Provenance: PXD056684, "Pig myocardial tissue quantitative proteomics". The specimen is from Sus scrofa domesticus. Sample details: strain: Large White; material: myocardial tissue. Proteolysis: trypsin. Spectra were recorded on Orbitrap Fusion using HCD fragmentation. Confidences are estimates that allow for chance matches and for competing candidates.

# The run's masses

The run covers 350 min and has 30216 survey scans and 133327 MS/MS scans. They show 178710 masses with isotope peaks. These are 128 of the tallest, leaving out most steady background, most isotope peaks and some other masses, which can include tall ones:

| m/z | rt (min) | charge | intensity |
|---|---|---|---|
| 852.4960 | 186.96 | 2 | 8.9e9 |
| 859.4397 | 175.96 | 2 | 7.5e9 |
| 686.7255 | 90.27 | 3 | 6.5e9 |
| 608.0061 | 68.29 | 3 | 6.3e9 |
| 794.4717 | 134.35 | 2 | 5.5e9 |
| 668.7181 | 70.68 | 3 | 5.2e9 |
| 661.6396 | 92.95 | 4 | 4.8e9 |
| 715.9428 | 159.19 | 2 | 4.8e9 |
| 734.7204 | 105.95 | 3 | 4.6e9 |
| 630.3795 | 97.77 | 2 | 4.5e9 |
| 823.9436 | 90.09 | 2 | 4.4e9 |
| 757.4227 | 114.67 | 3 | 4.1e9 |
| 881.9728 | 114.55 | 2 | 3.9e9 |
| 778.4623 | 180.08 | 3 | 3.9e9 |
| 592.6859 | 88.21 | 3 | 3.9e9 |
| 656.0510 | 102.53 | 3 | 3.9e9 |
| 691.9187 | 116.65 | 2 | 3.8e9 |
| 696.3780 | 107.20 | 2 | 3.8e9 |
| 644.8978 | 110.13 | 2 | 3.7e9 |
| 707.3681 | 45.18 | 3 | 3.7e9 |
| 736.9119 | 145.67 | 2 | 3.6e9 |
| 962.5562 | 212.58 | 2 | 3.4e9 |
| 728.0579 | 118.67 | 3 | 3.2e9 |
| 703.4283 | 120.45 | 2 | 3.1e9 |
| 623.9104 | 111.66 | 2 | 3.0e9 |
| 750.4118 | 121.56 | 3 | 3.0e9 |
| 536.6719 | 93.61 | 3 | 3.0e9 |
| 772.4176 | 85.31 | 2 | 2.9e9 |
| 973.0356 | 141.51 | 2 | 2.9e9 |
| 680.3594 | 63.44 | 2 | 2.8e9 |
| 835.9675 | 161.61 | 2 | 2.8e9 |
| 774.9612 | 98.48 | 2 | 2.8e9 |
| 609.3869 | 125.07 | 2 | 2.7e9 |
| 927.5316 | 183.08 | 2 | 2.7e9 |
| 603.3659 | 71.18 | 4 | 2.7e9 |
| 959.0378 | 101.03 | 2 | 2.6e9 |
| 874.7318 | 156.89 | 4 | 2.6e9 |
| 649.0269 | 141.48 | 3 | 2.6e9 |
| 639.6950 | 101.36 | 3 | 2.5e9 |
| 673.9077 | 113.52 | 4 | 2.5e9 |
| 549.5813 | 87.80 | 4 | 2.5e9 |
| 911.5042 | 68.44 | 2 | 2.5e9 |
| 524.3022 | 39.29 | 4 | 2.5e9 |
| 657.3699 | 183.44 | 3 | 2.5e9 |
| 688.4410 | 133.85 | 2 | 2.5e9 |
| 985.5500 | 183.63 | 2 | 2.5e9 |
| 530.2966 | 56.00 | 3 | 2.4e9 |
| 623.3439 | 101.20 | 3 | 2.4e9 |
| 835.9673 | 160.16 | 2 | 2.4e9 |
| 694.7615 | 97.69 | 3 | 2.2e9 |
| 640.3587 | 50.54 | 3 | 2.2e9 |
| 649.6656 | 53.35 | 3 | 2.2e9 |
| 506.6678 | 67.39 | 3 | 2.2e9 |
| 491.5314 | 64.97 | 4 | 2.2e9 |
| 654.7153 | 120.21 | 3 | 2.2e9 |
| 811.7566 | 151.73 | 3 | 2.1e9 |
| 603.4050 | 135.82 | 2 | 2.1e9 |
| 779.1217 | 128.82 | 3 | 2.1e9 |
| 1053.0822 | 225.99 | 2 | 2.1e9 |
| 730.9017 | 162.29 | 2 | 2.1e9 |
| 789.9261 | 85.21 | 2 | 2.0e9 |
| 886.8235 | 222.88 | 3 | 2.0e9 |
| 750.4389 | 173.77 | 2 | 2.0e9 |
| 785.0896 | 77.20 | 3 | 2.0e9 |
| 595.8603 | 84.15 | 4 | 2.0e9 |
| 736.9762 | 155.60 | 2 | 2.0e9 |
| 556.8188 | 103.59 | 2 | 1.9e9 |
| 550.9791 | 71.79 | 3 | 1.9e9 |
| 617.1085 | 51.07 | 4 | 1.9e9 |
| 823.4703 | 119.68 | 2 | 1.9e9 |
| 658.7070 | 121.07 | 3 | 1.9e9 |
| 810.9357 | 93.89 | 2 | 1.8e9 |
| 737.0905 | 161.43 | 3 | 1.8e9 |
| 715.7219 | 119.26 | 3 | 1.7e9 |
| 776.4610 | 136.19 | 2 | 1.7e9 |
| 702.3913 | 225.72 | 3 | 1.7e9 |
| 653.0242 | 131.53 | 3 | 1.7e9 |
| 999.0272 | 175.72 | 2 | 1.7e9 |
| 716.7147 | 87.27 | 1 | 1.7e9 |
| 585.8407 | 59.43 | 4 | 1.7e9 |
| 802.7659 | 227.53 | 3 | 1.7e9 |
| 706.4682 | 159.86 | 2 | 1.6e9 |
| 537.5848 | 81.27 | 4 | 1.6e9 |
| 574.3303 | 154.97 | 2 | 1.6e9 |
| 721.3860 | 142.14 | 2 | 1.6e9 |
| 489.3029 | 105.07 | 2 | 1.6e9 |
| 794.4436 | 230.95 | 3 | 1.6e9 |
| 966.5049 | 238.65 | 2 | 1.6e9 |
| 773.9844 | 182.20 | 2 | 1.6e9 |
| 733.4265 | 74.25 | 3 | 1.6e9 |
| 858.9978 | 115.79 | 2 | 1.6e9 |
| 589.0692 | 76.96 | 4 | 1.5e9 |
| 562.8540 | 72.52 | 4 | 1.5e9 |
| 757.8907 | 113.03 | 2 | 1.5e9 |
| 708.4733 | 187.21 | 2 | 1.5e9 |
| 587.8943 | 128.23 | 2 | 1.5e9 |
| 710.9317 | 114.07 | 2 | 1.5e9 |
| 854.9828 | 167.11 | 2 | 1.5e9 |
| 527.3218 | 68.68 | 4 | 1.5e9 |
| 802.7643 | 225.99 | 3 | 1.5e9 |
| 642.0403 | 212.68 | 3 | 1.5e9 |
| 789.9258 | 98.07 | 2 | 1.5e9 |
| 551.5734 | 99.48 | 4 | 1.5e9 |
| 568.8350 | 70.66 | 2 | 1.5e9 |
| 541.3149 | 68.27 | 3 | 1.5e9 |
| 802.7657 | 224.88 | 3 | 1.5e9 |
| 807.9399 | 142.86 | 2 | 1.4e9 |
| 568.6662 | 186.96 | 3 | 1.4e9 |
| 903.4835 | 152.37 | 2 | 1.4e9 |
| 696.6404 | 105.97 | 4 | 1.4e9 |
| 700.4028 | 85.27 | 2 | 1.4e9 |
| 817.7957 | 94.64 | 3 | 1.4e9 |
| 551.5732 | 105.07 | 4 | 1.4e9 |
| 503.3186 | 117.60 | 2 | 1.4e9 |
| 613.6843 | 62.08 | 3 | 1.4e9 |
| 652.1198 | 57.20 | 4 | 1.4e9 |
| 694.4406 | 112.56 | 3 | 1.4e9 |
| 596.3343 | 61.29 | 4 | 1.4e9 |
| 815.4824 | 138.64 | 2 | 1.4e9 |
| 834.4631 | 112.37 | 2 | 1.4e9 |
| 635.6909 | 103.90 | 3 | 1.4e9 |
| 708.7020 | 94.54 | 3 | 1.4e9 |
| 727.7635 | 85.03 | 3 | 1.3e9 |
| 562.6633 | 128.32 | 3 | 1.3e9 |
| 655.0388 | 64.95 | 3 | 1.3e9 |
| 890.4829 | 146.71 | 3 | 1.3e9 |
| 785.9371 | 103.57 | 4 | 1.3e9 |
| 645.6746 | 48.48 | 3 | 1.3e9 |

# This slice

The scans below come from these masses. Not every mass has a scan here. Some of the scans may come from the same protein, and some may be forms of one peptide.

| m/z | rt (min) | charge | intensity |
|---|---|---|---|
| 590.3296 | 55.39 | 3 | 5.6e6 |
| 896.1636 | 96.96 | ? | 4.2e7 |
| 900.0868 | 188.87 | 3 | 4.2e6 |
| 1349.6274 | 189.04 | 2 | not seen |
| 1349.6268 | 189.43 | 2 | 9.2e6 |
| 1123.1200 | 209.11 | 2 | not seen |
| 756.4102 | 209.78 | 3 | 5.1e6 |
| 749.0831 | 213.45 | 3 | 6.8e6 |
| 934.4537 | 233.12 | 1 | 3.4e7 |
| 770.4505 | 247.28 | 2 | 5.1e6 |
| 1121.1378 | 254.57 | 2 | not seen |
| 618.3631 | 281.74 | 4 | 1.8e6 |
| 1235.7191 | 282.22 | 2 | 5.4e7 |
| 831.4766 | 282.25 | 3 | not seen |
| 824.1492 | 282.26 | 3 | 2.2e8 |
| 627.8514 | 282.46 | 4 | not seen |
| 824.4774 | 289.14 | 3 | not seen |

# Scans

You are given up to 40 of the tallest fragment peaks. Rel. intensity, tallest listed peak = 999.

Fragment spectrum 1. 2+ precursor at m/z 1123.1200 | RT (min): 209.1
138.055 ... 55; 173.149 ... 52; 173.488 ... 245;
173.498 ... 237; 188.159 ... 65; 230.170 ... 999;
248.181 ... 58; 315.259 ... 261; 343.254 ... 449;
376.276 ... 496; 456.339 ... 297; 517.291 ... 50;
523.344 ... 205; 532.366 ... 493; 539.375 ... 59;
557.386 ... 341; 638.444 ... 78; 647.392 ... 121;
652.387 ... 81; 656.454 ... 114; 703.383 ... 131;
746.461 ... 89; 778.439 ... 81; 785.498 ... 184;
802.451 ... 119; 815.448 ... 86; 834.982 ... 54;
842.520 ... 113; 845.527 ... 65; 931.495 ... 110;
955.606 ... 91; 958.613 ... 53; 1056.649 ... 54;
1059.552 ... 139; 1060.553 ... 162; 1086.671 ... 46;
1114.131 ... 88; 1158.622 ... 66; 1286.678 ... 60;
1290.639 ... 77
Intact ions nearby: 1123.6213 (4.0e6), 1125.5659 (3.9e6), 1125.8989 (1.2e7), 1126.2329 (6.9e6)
Annotation:
376.276 → y1
523.344 → y2
652.387 → y3
815.448 → y4
1060.553 → y7
1290.639 → y9
343.254 → b1
456.339 → b2
557.386 → b3
656.454 → b4
785.498 → b5
842.520 → b6
955.606 → b7
1056.649 → b8
539.375 → b3-H2O
638.444 → b4-H2O
315.259 → a1
230.170 → intact tag
Plausible peptides:
#1 [+229.1629]-ILTVEGLTEGSTYEFK[+229.1629] (firm)
Source protein: Myomesin 2 (MYOM2, A0A8D1E6J6)

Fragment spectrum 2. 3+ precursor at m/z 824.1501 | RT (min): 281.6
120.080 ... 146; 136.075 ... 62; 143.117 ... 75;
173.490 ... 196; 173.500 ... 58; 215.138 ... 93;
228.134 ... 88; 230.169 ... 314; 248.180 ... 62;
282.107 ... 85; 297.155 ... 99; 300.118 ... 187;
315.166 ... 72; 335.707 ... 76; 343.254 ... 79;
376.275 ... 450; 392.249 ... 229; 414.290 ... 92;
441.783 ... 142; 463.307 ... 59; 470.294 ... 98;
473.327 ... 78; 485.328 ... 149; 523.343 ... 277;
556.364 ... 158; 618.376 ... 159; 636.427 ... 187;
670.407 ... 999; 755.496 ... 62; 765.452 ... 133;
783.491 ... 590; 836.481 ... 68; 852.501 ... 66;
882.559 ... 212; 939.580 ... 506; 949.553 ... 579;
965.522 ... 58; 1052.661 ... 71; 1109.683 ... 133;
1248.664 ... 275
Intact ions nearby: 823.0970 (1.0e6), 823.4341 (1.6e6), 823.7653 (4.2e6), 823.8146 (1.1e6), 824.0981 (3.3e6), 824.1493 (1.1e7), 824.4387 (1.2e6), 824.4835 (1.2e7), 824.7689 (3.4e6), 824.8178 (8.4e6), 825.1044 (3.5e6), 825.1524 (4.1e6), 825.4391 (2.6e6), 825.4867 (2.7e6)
Annotation:
376.275 → y1
523.343 → y2
636.427 → y3
852.501 → y5
949.553 → y6
1248.664 → y9
343.254 → b1
414.290 → b2
485.328 → b3
556.364 → b4
670.407 → b5
783.491 → b6
882.559 → b7
939.580 → b8
1052.661 → b9
1109.683 → b10
755.496 → a6
228.134 → int. NL
282.107 → int. PSD-H2O
300.118 → int. PSD
120.080 → imm(F)
230.169 → intact tag
Plausible peptides:
#1 [+229.1629]-IAAANLVGIGLPSDPSELFK[+229.1629] (firm)
Source protein: Myomesin 2 (MYOM2, A0A8D1E6J6)

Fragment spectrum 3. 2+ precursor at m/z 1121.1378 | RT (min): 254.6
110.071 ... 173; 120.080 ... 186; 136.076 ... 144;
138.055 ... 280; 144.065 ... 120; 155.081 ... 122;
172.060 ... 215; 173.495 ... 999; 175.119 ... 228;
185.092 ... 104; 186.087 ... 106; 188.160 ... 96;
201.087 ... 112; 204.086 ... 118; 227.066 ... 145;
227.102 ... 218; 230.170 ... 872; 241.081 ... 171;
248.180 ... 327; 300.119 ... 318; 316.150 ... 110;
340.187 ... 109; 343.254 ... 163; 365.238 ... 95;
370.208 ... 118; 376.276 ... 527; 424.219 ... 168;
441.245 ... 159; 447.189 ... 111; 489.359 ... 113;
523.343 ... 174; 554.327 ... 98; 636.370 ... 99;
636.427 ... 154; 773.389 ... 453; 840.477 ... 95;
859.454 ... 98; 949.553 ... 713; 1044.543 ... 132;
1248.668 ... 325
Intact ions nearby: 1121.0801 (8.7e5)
Compared with scan 2, this peptide measures about 229.17 Da lighter. Shared peaks include scan 2's y1, y2, y3, y6 and y9. Moved by the same mass: scan 2's b5 to 441.245, b6 to 554.327.
Annotation:
376.276 → y1
523.343 → y2
636.427 → y3
949.553 → y6
1248.668 → y9
441.245 → b5
554.327 → b6
424.219 → b5-NH3
636.370 → b7-NH3
300.119 → int. PSD
370.208 → int. AANL
120.080 → imm(F)
230.170 → intact tag
Plausible peptides:
#1 IAAANLVGIGLPSDPSELFK[+229.1629] (good)
Source protein: Myomesin 2 (MYOM2, A0A8D1E6J6)

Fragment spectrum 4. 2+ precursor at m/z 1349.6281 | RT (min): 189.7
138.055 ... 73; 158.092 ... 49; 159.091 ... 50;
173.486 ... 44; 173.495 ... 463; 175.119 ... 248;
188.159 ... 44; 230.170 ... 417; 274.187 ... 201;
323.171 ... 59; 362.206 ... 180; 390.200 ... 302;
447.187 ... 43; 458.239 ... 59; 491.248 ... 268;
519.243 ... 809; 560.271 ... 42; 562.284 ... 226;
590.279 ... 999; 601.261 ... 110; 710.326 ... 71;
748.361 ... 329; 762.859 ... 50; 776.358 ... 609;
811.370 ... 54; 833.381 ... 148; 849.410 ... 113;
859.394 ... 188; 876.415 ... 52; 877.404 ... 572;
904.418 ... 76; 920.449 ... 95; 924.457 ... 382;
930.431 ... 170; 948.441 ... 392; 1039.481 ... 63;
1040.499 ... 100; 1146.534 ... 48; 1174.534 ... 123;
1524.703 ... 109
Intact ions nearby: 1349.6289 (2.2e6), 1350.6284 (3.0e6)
Annotation:
175.119 → y1
274.187 → y2
710.326 → y5
811.370 → y6
924.457 → y7
1039.481 → y8
1524.703 → y13
762.859 → y13^2+
390.200 → b1
519.243 → b2
590.279 → b3
776.358 → b4
877.404 → b5
948.441 → b6
1174.534 → b8
158.092 → y1-NH3
859.394 → b5-H2O
930.431 → b6-H2O
362.206 → a1
491.248 → a2
562.284 → a3
748.361 → a4
849.410 → a5
920.449 → a6
1146.534 → a8
323.171 → int. PGPA
447.187 → int. PAYD
560.271 → int. PAYDL
601.261 → int. PGPAYD
159.091 → imm(W)
230.170 → intact tag
Plausible peptides:
#1 [+229.1629]-C[+57.0215]EAWTAPEPGPAYDLTFC[+57.0215]EVR (firm)
Source protein: Myomesin 2 (MYOM2, A0A8D1E6J6)

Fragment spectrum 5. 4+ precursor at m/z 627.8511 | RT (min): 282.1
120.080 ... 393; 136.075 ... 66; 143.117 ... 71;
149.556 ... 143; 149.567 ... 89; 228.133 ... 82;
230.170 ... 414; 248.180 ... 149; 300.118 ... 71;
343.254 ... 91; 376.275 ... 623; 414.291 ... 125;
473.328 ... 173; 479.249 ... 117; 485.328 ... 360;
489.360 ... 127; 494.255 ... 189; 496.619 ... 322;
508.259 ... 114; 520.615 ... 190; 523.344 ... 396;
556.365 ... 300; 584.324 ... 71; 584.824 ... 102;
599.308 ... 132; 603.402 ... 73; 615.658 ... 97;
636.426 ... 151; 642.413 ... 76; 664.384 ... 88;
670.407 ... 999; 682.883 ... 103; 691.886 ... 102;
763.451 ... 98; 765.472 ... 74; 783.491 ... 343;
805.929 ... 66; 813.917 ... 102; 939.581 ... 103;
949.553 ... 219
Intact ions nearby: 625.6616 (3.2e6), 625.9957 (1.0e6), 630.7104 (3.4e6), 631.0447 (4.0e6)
Compared with scan 2, this peptide measures about 37.95 Da heavier. Shared peaks include that scan's b4, b5, b6, b8, y1, y2, y3 and y6.
Annotation:
376.275 → y1
523.344 → y2
636.426 → y3
765.472 → y4
949.553 → y6
813.917 → y13^2+
343.254 → b1
414.291 → b2
485.328 → b3
556.365 → b4
670.407 → b5
783.491 → b6
939.581 → b8
642.413 → a5
228.133 → int. NL
120.080 → imm(F)
230.170 → intact tag
Plausible peptides:
#1 [+229.1629]-IAAANLVGIGLPSDPSELFK[+229.1629] plus a calcium ion in place of two protons (+37.947 Da), site not determined (good)
Source protein: Myomesin 2 (MYOM2, A0A8D1E6J6)

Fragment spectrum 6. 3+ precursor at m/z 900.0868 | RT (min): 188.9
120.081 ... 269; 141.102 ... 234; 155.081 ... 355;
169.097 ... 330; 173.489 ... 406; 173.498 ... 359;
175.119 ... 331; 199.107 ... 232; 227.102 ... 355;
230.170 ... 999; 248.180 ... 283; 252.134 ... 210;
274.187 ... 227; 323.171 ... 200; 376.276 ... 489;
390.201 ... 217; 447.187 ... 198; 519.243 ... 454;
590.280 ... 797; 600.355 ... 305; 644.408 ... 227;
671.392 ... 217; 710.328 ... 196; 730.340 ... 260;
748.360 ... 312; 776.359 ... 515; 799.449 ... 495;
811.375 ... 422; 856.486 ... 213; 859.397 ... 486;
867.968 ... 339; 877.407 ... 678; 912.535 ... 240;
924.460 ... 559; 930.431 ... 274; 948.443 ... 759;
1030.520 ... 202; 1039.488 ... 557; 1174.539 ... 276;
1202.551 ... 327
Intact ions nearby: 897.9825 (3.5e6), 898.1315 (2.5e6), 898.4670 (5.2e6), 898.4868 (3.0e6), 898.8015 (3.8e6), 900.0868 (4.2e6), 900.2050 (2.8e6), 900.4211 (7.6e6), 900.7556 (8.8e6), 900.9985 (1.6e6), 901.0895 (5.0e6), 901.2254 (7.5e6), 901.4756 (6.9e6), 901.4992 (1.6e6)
Same neutral mass as scan 4, in a different charge state. Shared peaks include that scan's b6, b8, y1, y2, y5, y6, y7 and y8.
Annotation:
175.119 → y1
274.187 → y2
710.328 → y5
811.375 → y6
924.460 → y7
1039.488 → y8
1202.551 → y9
390.201 → b1
519.243 → b2
590.280 → b3
776.359 → b4
877.407 → b5
948.443 → b6
1174.539 → b8
859.397 → b5-H2O
930.431 → b6-H2O
748.360 → a4
141.102 → int. AP-CO
155.081 → int. PG
169.097 → int. AP
199.107 → int. PE-CO
227.102 → int. PE
252.134 → int. PGP
323.171 → int. PGPA
447.187 → int. PAYD
120.081 → imm(F)
230.170 → intact tag
Plausible peptides:
#1 [+229.1629]-C[+57.0215]EAWTAPEPGPAYDLTFC[+57.0215]EVR (firm)
Source protein: Myomesin 2 (MYOM2, A0A8D1E6J6)

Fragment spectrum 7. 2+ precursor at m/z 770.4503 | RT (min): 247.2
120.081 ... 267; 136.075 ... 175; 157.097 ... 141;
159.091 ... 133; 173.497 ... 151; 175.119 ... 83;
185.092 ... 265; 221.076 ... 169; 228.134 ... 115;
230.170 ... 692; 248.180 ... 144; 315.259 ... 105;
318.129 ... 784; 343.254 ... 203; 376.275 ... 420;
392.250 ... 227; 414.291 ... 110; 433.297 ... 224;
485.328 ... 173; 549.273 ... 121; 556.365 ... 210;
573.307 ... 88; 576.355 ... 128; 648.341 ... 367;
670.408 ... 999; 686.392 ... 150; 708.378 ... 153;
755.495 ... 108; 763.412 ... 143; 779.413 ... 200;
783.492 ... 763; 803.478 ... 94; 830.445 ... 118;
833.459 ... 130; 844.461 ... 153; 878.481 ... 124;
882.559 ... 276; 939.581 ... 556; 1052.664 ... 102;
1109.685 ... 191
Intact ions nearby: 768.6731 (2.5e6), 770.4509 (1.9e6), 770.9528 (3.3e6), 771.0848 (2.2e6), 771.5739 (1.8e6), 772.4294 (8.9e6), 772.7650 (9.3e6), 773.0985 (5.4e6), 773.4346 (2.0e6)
Against scan 2, the neutral mass is about 930.54 Da lighter. Recurring here: that scan's b3, b4, b5, b6, b7, b8, b9 and b10. Shifted by that mass: scan 2's y9 to 318.129 (y3 here).
Annotation:
221.076 → y2
318.129 → y3
343.254 → b1
414.291 → b2
485.328 → b3
556.365 → b4
670.408 → b5
783.492 → b6
882.559 → b7
939.581 → b8
1052.664 → b9
1109.685 → b10
315.259 → a1
755.495 → a6
157.097 → int. VG
185.092 → int. PS
228.134 → int. NL
230.170 → intact tag
Plausible peptides:
#1 [+229.1629]-IAAANLVGIGLPSD (firm)
Source protein: Myomesin 2 (MYOM2, A0A8D1E6J6)

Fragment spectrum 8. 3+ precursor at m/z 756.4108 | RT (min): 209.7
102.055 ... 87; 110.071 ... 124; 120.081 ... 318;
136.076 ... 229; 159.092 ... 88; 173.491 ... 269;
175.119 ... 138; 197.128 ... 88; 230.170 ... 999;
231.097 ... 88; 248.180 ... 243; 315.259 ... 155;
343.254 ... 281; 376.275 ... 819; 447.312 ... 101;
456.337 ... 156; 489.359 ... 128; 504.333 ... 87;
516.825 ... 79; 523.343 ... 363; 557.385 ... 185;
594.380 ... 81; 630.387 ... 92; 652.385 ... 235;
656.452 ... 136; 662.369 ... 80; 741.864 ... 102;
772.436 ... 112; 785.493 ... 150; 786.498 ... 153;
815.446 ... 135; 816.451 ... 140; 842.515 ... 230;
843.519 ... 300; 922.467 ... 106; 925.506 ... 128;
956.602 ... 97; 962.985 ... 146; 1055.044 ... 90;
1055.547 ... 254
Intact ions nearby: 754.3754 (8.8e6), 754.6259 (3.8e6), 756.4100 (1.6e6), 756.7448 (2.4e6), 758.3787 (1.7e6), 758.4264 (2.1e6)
Against scan 1, this peptide measures about 21.99 Da heavier. The peaks in common include scan 1's b3, b4, b5, b6, y1, y2, y3 and y4.
Annotation:
376.275 → y1
523.343 → y2
652.385 → y3
815.446 → y4
741.864 → y11^2+
962.985 → y15^2+
343.254 → b1
456.337 → b2
557.385 → b3
656.452 → b4
785.493 → b5
842.515 → b6
315.259 → a1
102.055 → imm(E)
120.081 → imm(F)
136.076 → imm(Y)
230.170 → intact tag
816.451 → y4 isotope
Plausible peptides:
#1 [+229.1629]-ILTVEGLTEGSTYEFK[+229.1629], carrying a sodium ion in place of a proton (+21.982 Da) at an undetermined site (good)
Source protein: Myomesin 2 (MYOM2, A0A8D1E6J6)

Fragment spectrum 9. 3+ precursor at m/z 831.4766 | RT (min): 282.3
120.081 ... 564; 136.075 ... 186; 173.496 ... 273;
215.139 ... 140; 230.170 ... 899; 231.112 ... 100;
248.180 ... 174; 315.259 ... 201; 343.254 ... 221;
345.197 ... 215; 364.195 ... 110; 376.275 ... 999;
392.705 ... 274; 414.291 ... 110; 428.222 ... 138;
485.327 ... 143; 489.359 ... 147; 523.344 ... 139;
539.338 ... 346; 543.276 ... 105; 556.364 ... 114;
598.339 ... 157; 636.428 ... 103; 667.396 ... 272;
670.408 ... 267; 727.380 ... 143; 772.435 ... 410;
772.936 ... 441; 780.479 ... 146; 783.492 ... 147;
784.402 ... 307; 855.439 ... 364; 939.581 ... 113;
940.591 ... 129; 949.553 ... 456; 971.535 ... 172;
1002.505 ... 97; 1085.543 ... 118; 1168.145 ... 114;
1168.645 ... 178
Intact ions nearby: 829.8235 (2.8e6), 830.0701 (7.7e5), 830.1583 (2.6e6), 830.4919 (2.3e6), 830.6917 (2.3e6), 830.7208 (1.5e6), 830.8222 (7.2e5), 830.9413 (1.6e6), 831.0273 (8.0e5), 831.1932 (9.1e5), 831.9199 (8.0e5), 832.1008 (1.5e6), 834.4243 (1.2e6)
Relative to scan 2, the neutral mass is about 21.98 Da heavier. Shared peaks include that scan's b4, b5, b6, b8, y1, y2, y3 and y6.
Annotation:
376.275 → y1
523.344 → y2
636.428 → y3
949.553 → y6
343.254 → b1
414.291 → b2
485.327 → b3
556.364 → b4
670.408 → b5
783.492 → b6
939.581 → b8
315.259 → a1
120.081 → imm(F)
230.170 → intact tag
940.591 → b8 isotope
Plausible peptides:
#1 [+229.1629]-IAAANLVGIGLPSDPSELFK[+229.1629] with a sodium ion in place of a proton (+21.982 Da); the site is not settled (good)
Source protein: Myomesin 2 (MYOM2, A0A8D1E6J6)

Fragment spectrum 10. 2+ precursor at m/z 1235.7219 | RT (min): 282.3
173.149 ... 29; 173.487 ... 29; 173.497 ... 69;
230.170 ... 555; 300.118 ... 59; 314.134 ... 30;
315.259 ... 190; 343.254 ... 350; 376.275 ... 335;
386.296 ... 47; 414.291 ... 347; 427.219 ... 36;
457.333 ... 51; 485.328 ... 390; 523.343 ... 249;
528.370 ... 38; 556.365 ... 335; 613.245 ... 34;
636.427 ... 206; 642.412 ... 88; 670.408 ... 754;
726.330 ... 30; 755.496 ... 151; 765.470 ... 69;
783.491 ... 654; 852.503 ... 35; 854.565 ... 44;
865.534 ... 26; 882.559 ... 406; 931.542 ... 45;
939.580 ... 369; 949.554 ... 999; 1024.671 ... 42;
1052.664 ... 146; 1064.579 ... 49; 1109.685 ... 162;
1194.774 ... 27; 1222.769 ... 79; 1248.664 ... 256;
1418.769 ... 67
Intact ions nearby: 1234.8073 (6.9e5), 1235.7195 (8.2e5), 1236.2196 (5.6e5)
Same neutral mass as scan 2, in a different charge state. Recurring here: that scan's b9, b10, y1, y2, y3, y5, y6 and y9.
Annotation:
376.275 → y1
523.343 → y2
636.427 → y3
765.470 → y4
852.503 → y5
949.554 → y6
1064.579 → y7
1248.664 → y9
1418.769 → y11
343.254 → b1
414.291 → b2
485.328 → b3
556.365 → b4
670.408 → b5
783.491 → b6
882.559 → b7
939.580 → b8
1052.664 → b9
1109.685 → b10
1222.769 → b11
931.542 → y6-H2O
865.534 → b7-NH3
315.259 → a1
386.296 → a2
457.333 → a3
528.370 → a4
642.412 → a5
755.496 → a6
854.565 → a7
1024.671 → a9
1194.774 → a11
300.118 → int. PSD
314.134 → int. PSE
427.219 → int. PSEL
613.245 → int. PSDPSE
230.170 → intact tag
Plausible peptides:
#1 [+229.1629]-IAAANLVGIGLPSDPSELFK[+229.1629] (firm)
Source protein: Myomesin 2 (MYOM2, A0A8D1E6J6)

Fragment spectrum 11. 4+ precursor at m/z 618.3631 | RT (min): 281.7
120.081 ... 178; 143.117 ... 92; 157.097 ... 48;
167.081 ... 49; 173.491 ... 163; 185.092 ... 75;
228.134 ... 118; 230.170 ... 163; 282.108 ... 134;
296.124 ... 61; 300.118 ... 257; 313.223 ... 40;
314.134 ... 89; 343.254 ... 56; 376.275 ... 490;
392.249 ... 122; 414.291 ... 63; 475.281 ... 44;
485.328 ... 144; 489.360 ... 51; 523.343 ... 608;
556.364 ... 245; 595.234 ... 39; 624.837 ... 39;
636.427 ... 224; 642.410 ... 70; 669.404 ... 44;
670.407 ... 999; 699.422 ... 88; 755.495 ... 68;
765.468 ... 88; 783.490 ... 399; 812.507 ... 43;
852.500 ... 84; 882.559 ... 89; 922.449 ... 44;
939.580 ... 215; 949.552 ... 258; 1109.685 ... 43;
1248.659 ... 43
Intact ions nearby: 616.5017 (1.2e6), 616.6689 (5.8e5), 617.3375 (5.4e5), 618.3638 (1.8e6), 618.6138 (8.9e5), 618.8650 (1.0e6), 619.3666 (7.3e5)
The same neutral mass as scan 2, at another charge and at about the same time. Recurring here: that scan's b8, b10, y1, y2, y3, y5, y6 and y9.
Annotation:
376.275 → y1
523.343 → y2
636.427 → y3
765.468 → y4
852.500 → y5
949.552 → y6
475.281 → y6^2+
1248.659 → y9
624.837 → y9^2+
343.254 → b1
414.291 → b2
485.328 → b3
556.364 → b4
670.407 → b5
783.490 → b6
882.559 → b7
939.580 → b8
1109.685 → b10
642.410 → a5
755.495 → a6
157.097 → int. VG
167.081 → int. PS-H2O
185.092 → int. PS
228.134 → int. NL
282.108 → int. PSD-H2O
296.124 → int. PSE-H2O
300.118 → int. PSD
314.134 → int. PSE
120.081 → imm(F)
230.170 → intact tag
Plausible peptides:
#1 [+229.1629]-IAAANLVGIGLPSDPSELFK[+229.1629] (firm)
Source protein: Myomesin 2 (MYOM2, A0A8D1E6J6)

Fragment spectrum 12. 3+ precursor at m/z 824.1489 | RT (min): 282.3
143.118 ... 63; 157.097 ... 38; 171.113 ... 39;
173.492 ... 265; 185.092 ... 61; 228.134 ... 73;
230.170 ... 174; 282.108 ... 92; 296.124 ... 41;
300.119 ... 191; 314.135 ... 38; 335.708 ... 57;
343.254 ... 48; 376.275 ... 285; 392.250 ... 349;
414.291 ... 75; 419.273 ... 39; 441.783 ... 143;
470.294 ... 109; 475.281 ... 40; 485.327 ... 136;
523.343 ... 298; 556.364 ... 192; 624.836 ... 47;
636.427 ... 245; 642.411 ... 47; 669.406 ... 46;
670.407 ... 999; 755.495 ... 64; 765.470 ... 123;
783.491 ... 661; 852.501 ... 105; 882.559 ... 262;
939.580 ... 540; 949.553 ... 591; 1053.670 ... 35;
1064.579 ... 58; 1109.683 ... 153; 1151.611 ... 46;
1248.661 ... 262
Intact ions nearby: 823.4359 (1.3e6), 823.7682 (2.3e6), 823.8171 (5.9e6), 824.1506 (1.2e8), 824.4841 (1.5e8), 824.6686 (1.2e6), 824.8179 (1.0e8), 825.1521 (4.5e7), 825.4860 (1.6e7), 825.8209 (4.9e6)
Same neutral mass as scan 11, at another charge. Shared peaks include that scan's y2, y3, y4, y5, y6, y6^2+, y9 and y9^2+.
Annotation:
376.275 → y1
523.343 → y2
636.427 → y3
765.470 → y4
852.501 → y5
949.553 → y6
475.281 → y6^2+
1064.579 → y7
1151.611 → y8
1248.661 → y9
624.836 → y9^2+
343.254 → b1
414.291 → b2
485.327 → b3
556.364 → b4
670.407 → b5
783.491 → b6
882.559 → b7
939.580 → b8
1109.683 → b10
642.411 → a5
755.495 → a6
143.118 → int. GI-CO
157.097 → int. VG
171.113 → int. GI
185.092 → int. PS
228.134 → int. NL
282.108 → int. PSD-H2O
296.124 → int. PSE-H2O
300.119 → int. PSD
314.135 → int. PSE
230.170 → intact tag
Plausible peptides:
#1 [+229.1629]-IAAANLVGIGLPSDPSELFK[+229.1629] (firm)
Source protein: Myomesin 2 (MYOM2, A0A8D1E6J6)

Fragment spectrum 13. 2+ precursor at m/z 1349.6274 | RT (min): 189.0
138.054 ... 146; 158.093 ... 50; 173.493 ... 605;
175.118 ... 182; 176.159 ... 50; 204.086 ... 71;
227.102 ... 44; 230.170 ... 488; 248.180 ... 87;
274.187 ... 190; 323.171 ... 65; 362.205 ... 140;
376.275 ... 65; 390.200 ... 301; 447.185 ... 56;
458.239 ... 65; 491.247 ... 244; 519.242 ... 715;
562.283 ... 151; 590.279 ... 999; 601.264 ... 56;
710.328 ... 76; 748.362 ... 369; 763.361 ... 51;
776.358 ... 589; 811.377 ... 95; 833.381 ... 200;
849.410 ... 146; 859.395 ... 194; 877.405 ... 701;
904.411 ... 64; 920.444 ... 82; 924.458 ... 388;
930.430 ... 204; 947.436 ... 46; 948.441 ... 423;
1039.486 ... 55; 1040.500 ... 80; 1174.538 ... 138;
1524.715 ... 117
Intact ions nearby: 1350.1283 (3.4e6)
Same precursor as scan 4. The peaks in common include scan 4's b8, y1, y2, y5, y6, y7, y8 and y13.
Annotation:
175.118 → y1
274.187 → y2
710.328 → y5
811.377 → y6
924.458 → y7
1039.486 → y8
1524.715 → y13
390.200 → b1
519.242 → b2
590.279 → b3
776.358 → b4
877.405 → b5
948.441 → b6
1174.538 → b8
158.093 → y1-NH3
859.395 → b5-H2O
930.430 → b6-H2O
362.205 → a1
491.247 → a2
562.283 → a3
748.362 → a4
849.410 → a5
920.444 → a6
227.102 → int. PE
323.171 → int. PGPA
447.185 → int. PAYD
601.264 → int. PGPAYD
230.170 → intact tag
Plausible peptides:
#1 [+229.1629]-C[+57.0215]EAWTAPEPGPAYDLTFC[+57.0215]EVR (firm)
Source protein: Myomesin 2 (MYOM2, A0A8D1E6J6)

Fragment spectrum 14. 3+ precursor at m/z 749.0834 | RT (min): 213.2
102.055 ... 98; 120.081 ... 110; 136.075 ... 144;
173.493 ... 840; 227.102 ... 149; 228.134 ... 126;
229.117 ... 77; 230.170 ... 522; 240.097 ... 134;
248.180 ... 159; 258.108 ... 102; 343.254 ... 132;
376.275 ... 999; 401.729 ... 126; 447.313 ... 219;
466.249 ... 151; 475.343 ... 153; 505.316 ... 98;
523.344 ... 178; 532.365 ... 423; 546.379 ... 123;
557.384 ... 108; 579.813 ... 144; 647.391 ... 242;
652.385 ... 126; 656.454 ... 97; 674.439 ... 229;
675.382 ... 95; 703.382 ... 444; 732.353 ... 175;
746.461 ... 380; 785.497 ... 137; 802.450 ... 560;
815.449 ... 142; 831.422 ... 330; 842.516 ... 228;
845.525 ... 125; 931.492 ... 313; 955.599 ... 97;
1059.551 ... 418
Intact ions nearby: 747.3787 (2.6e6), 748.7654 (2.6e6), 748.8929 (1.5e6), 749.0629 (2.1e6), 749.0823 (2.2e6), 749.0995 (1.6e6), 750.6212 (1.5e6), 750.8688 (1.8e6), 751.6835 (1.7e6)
Same neutral mass as scan 1, in a different charge state, but 4 min later. Shared peaks include that scan's b4, b5, b6, b7, y1, y2, y3 and y4.
Annotation:
376.275 → y1
523.344 → y2
652.385 → y3
815.449 → y4
343.254 → b1
557.384 → b3
656.454 → b4
785.497 → b5
842.516 → b6
955.599 → b7
102.055 → imm(E)
120.081 → imm(F)
136.075 → imm(Y)
230.170 → intact tag
Plausible peptides:
#1 [+229.1629]-ILTVEGLTEGSTYEFK[+229.1629] (firm)
Source protein: Myomesin 2 (MYOM2, A0A8D1E6J6)
Looks chimeric with: [+229.1629]-DLNC[+57.0215]VPEIADTLGAVAK[+229.1629] [z=3] - y2 447.313, y3 546.379, y5 674.439, b4 732.353, b5 831.422

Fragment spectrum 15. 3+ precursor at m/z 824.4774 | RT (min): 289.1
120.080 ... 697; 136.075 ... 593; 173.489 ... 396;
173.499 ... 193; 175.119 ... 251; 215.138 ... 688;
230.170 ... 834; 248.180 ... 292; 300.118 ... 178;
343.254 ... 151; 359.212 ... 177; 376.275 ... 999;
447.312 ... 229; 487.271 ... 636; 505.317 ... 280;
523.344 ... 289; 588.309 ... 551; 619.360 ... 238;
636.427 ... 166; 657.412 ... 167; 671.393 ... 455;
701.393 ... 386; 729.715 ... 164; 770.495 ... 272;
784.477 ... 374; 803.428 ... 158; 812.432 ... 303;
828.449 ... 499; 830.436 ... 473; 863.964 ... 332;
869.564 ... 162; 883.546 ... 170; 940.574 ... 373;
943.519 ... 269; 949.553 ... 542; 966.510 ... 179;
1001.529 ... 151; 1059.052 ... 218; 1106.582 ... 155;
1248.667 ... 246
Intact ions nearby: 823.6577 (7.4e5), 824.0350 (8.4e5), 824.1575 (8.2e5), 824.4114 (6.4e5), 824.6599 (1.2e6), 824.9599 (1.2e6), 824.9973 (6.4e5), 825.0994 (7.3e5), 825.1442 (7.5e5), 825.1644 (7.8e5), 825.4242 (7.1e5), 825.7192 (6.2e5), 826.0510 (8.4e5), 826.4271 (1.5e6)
Relative to scan 10, this peptide measures about 0.98 Da heavier. The peaks in common include that scan's b1, y1, y2, y3, y6 and y9. Shifted by that mass: that scan's b5 to 671.393, b6 to 784.477, b7 to 883.546, b8 to 940.574.
Annotation:
376.275 → y1
523.344 → y2
636.427 → y3
949.553 → y6
1248.667 → y9
343.254 → b1
671.393 → b5
784.477 → b6
883.546 → b7
940.574 → b8
300.118 → int. PSD
120.080 → imm(F)
230.170 → intact tag
Plausible peptides:
#1 [+229.1629]-IAAAN[+0.9840]LVGIGLPSDPSELFK[+229.1629] (good)
Source protein: Myomesin 2 (MYOM2, A0A8D1E6J6)

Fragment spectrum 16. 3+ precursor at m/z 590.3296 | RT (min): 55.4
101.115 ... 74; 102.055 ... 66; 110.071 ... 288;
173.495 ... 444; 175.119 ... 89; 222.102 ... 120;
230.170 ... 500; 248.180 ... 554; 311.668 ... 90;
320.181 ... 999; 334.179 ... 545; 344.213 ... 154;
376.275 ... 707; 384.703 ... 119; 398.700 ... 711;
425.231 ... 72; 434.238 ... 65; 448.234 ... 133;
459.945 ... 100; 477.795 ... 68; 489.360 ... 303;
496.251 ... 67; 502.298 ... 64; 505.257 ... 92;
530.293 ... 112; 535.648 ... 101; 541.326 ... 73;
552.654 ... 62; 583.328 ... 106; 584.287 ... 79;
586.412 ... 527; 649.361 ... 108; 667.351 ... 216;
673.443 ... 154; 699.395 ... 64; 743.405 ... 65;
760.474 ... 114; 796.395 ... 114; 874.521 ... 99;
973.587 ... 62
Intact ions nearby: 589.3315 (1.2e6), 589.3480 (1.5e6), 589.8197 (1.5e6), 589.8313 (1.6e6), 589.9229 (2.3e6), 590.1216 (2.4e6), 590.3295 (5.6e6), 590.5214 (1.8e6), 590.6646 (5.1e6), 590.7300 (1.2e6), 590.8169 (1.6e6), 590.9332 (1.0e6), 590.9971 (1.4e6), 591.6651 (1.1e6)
Annotation:
376.275 → y1
489.360 → y2
586.412 → y3
673.443 → y4
760.474 → y5
874.521 → y6
973.587 → y7
344.213 → b1
530.293 → b2
667.351 → b3
334.179 → b3^2+
796.395 → b4
398.700 → b4^2+
448.234 → b5^2+
505.257 → b6^2+
496.251 → b6-H2O^2+
502.298 → a2
102.055 → imm(E)
110.071 → imm(H)
230.170 → intact tag
Plausible peptides:
#1 [+229.1629]-NWHEVNSSPLK[+229.1629] (firm)
Source protein: Myomesin 2 (MYOM2, A0A8D1E6J6)

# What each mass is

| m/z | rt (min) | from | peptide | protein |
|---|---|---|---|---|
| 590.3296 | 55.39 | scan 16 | [+229.1629]-NWHEVNSSPLK[+229.1629] | MYOM2 |
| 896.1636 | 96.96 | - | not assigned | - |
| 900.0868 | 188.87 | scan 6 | [+229.1629]-C[+57.0215]EAWTAPEPGPAYDLTFC[+57.0215]EVR | MYOM2 |
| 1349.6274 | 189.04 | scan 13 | [+229.1629]-C[+57.0215]EAWTAPEPGPAYDLTFC[+57.0215]EVR | MYOM2 |
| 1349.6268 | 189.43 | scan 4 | [+229.1629]-C[+57.0215]EAWTAPEPGPAYDLTFC[+57.0215]EVR | MYOM2 |
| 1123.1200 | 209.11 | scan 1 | [+229.1629]-ILTVEGLTEGSTYEFK[+229.1629] | MYOM2 |
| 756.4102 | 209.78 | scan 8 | [+229.1629]-ILTVEGLTEGSTYEFK[+229.1629], carrying a sodium ion in place of a proton (+21.982 Da) at an undetermined site | MYOM2 |
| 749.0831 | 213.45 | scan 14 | [+229.1629]-ILTVEGLTEGSTYEFK[+229.1629] | MYOM2 |
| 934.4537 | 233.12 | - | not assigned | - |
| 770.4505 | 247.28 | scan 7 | [+229.1629]-IAAANLVGIGLPSD | MYOM2 |
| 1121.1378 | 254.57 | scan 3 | IAAANLVGIGLPSDPSELFK[+229.1629] | MYOM2 |
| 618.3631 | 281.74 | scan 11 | [+229.1629]-IAAANLVGIGLPSDPSELFK[+229.1629] | MYOM2 |
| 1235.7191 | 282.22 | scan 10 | [+229.1629]-IAAANLVGIGLPSDPSELFK[+229.1629] | MYOM2 |
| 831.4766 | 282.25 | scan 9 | [+229.1629]-IAAANLVGIGLPSDPSELFK[+229.1629], carrying a sodium ion in place of a proton (+21.982 Da) at an undetermined site | MYOM2 |
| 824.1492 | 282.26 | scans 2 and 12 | [+229.1629]-IAAANLVGIGLPSDPSELFK[+229.1629] | MYOM2 |
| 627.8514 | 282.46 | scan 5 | [+229.1629]-IAAANLVGIGLPSDPSELFK[+229.1629] and a calcium ion in place of two protons (+37.947 Da), position not fixed by the fragments | MYOM2 |
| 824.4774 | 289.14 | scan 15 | [+229.1629]-IAAAN[+0.9840]LVGIGLPSDPSELFK[+229.1629] | MYOM2 |

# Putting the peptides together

- Scans 1, 2, 3, 4, 5, 6, 7, 8, 9, 10, 11, 12, 13, 14, 15 and 16: 5 peptides of Myomesin 2 (MYOM2, A0A8D1E6J6). These scans cover residues 778-788 and 791-847 of its 1484 residues.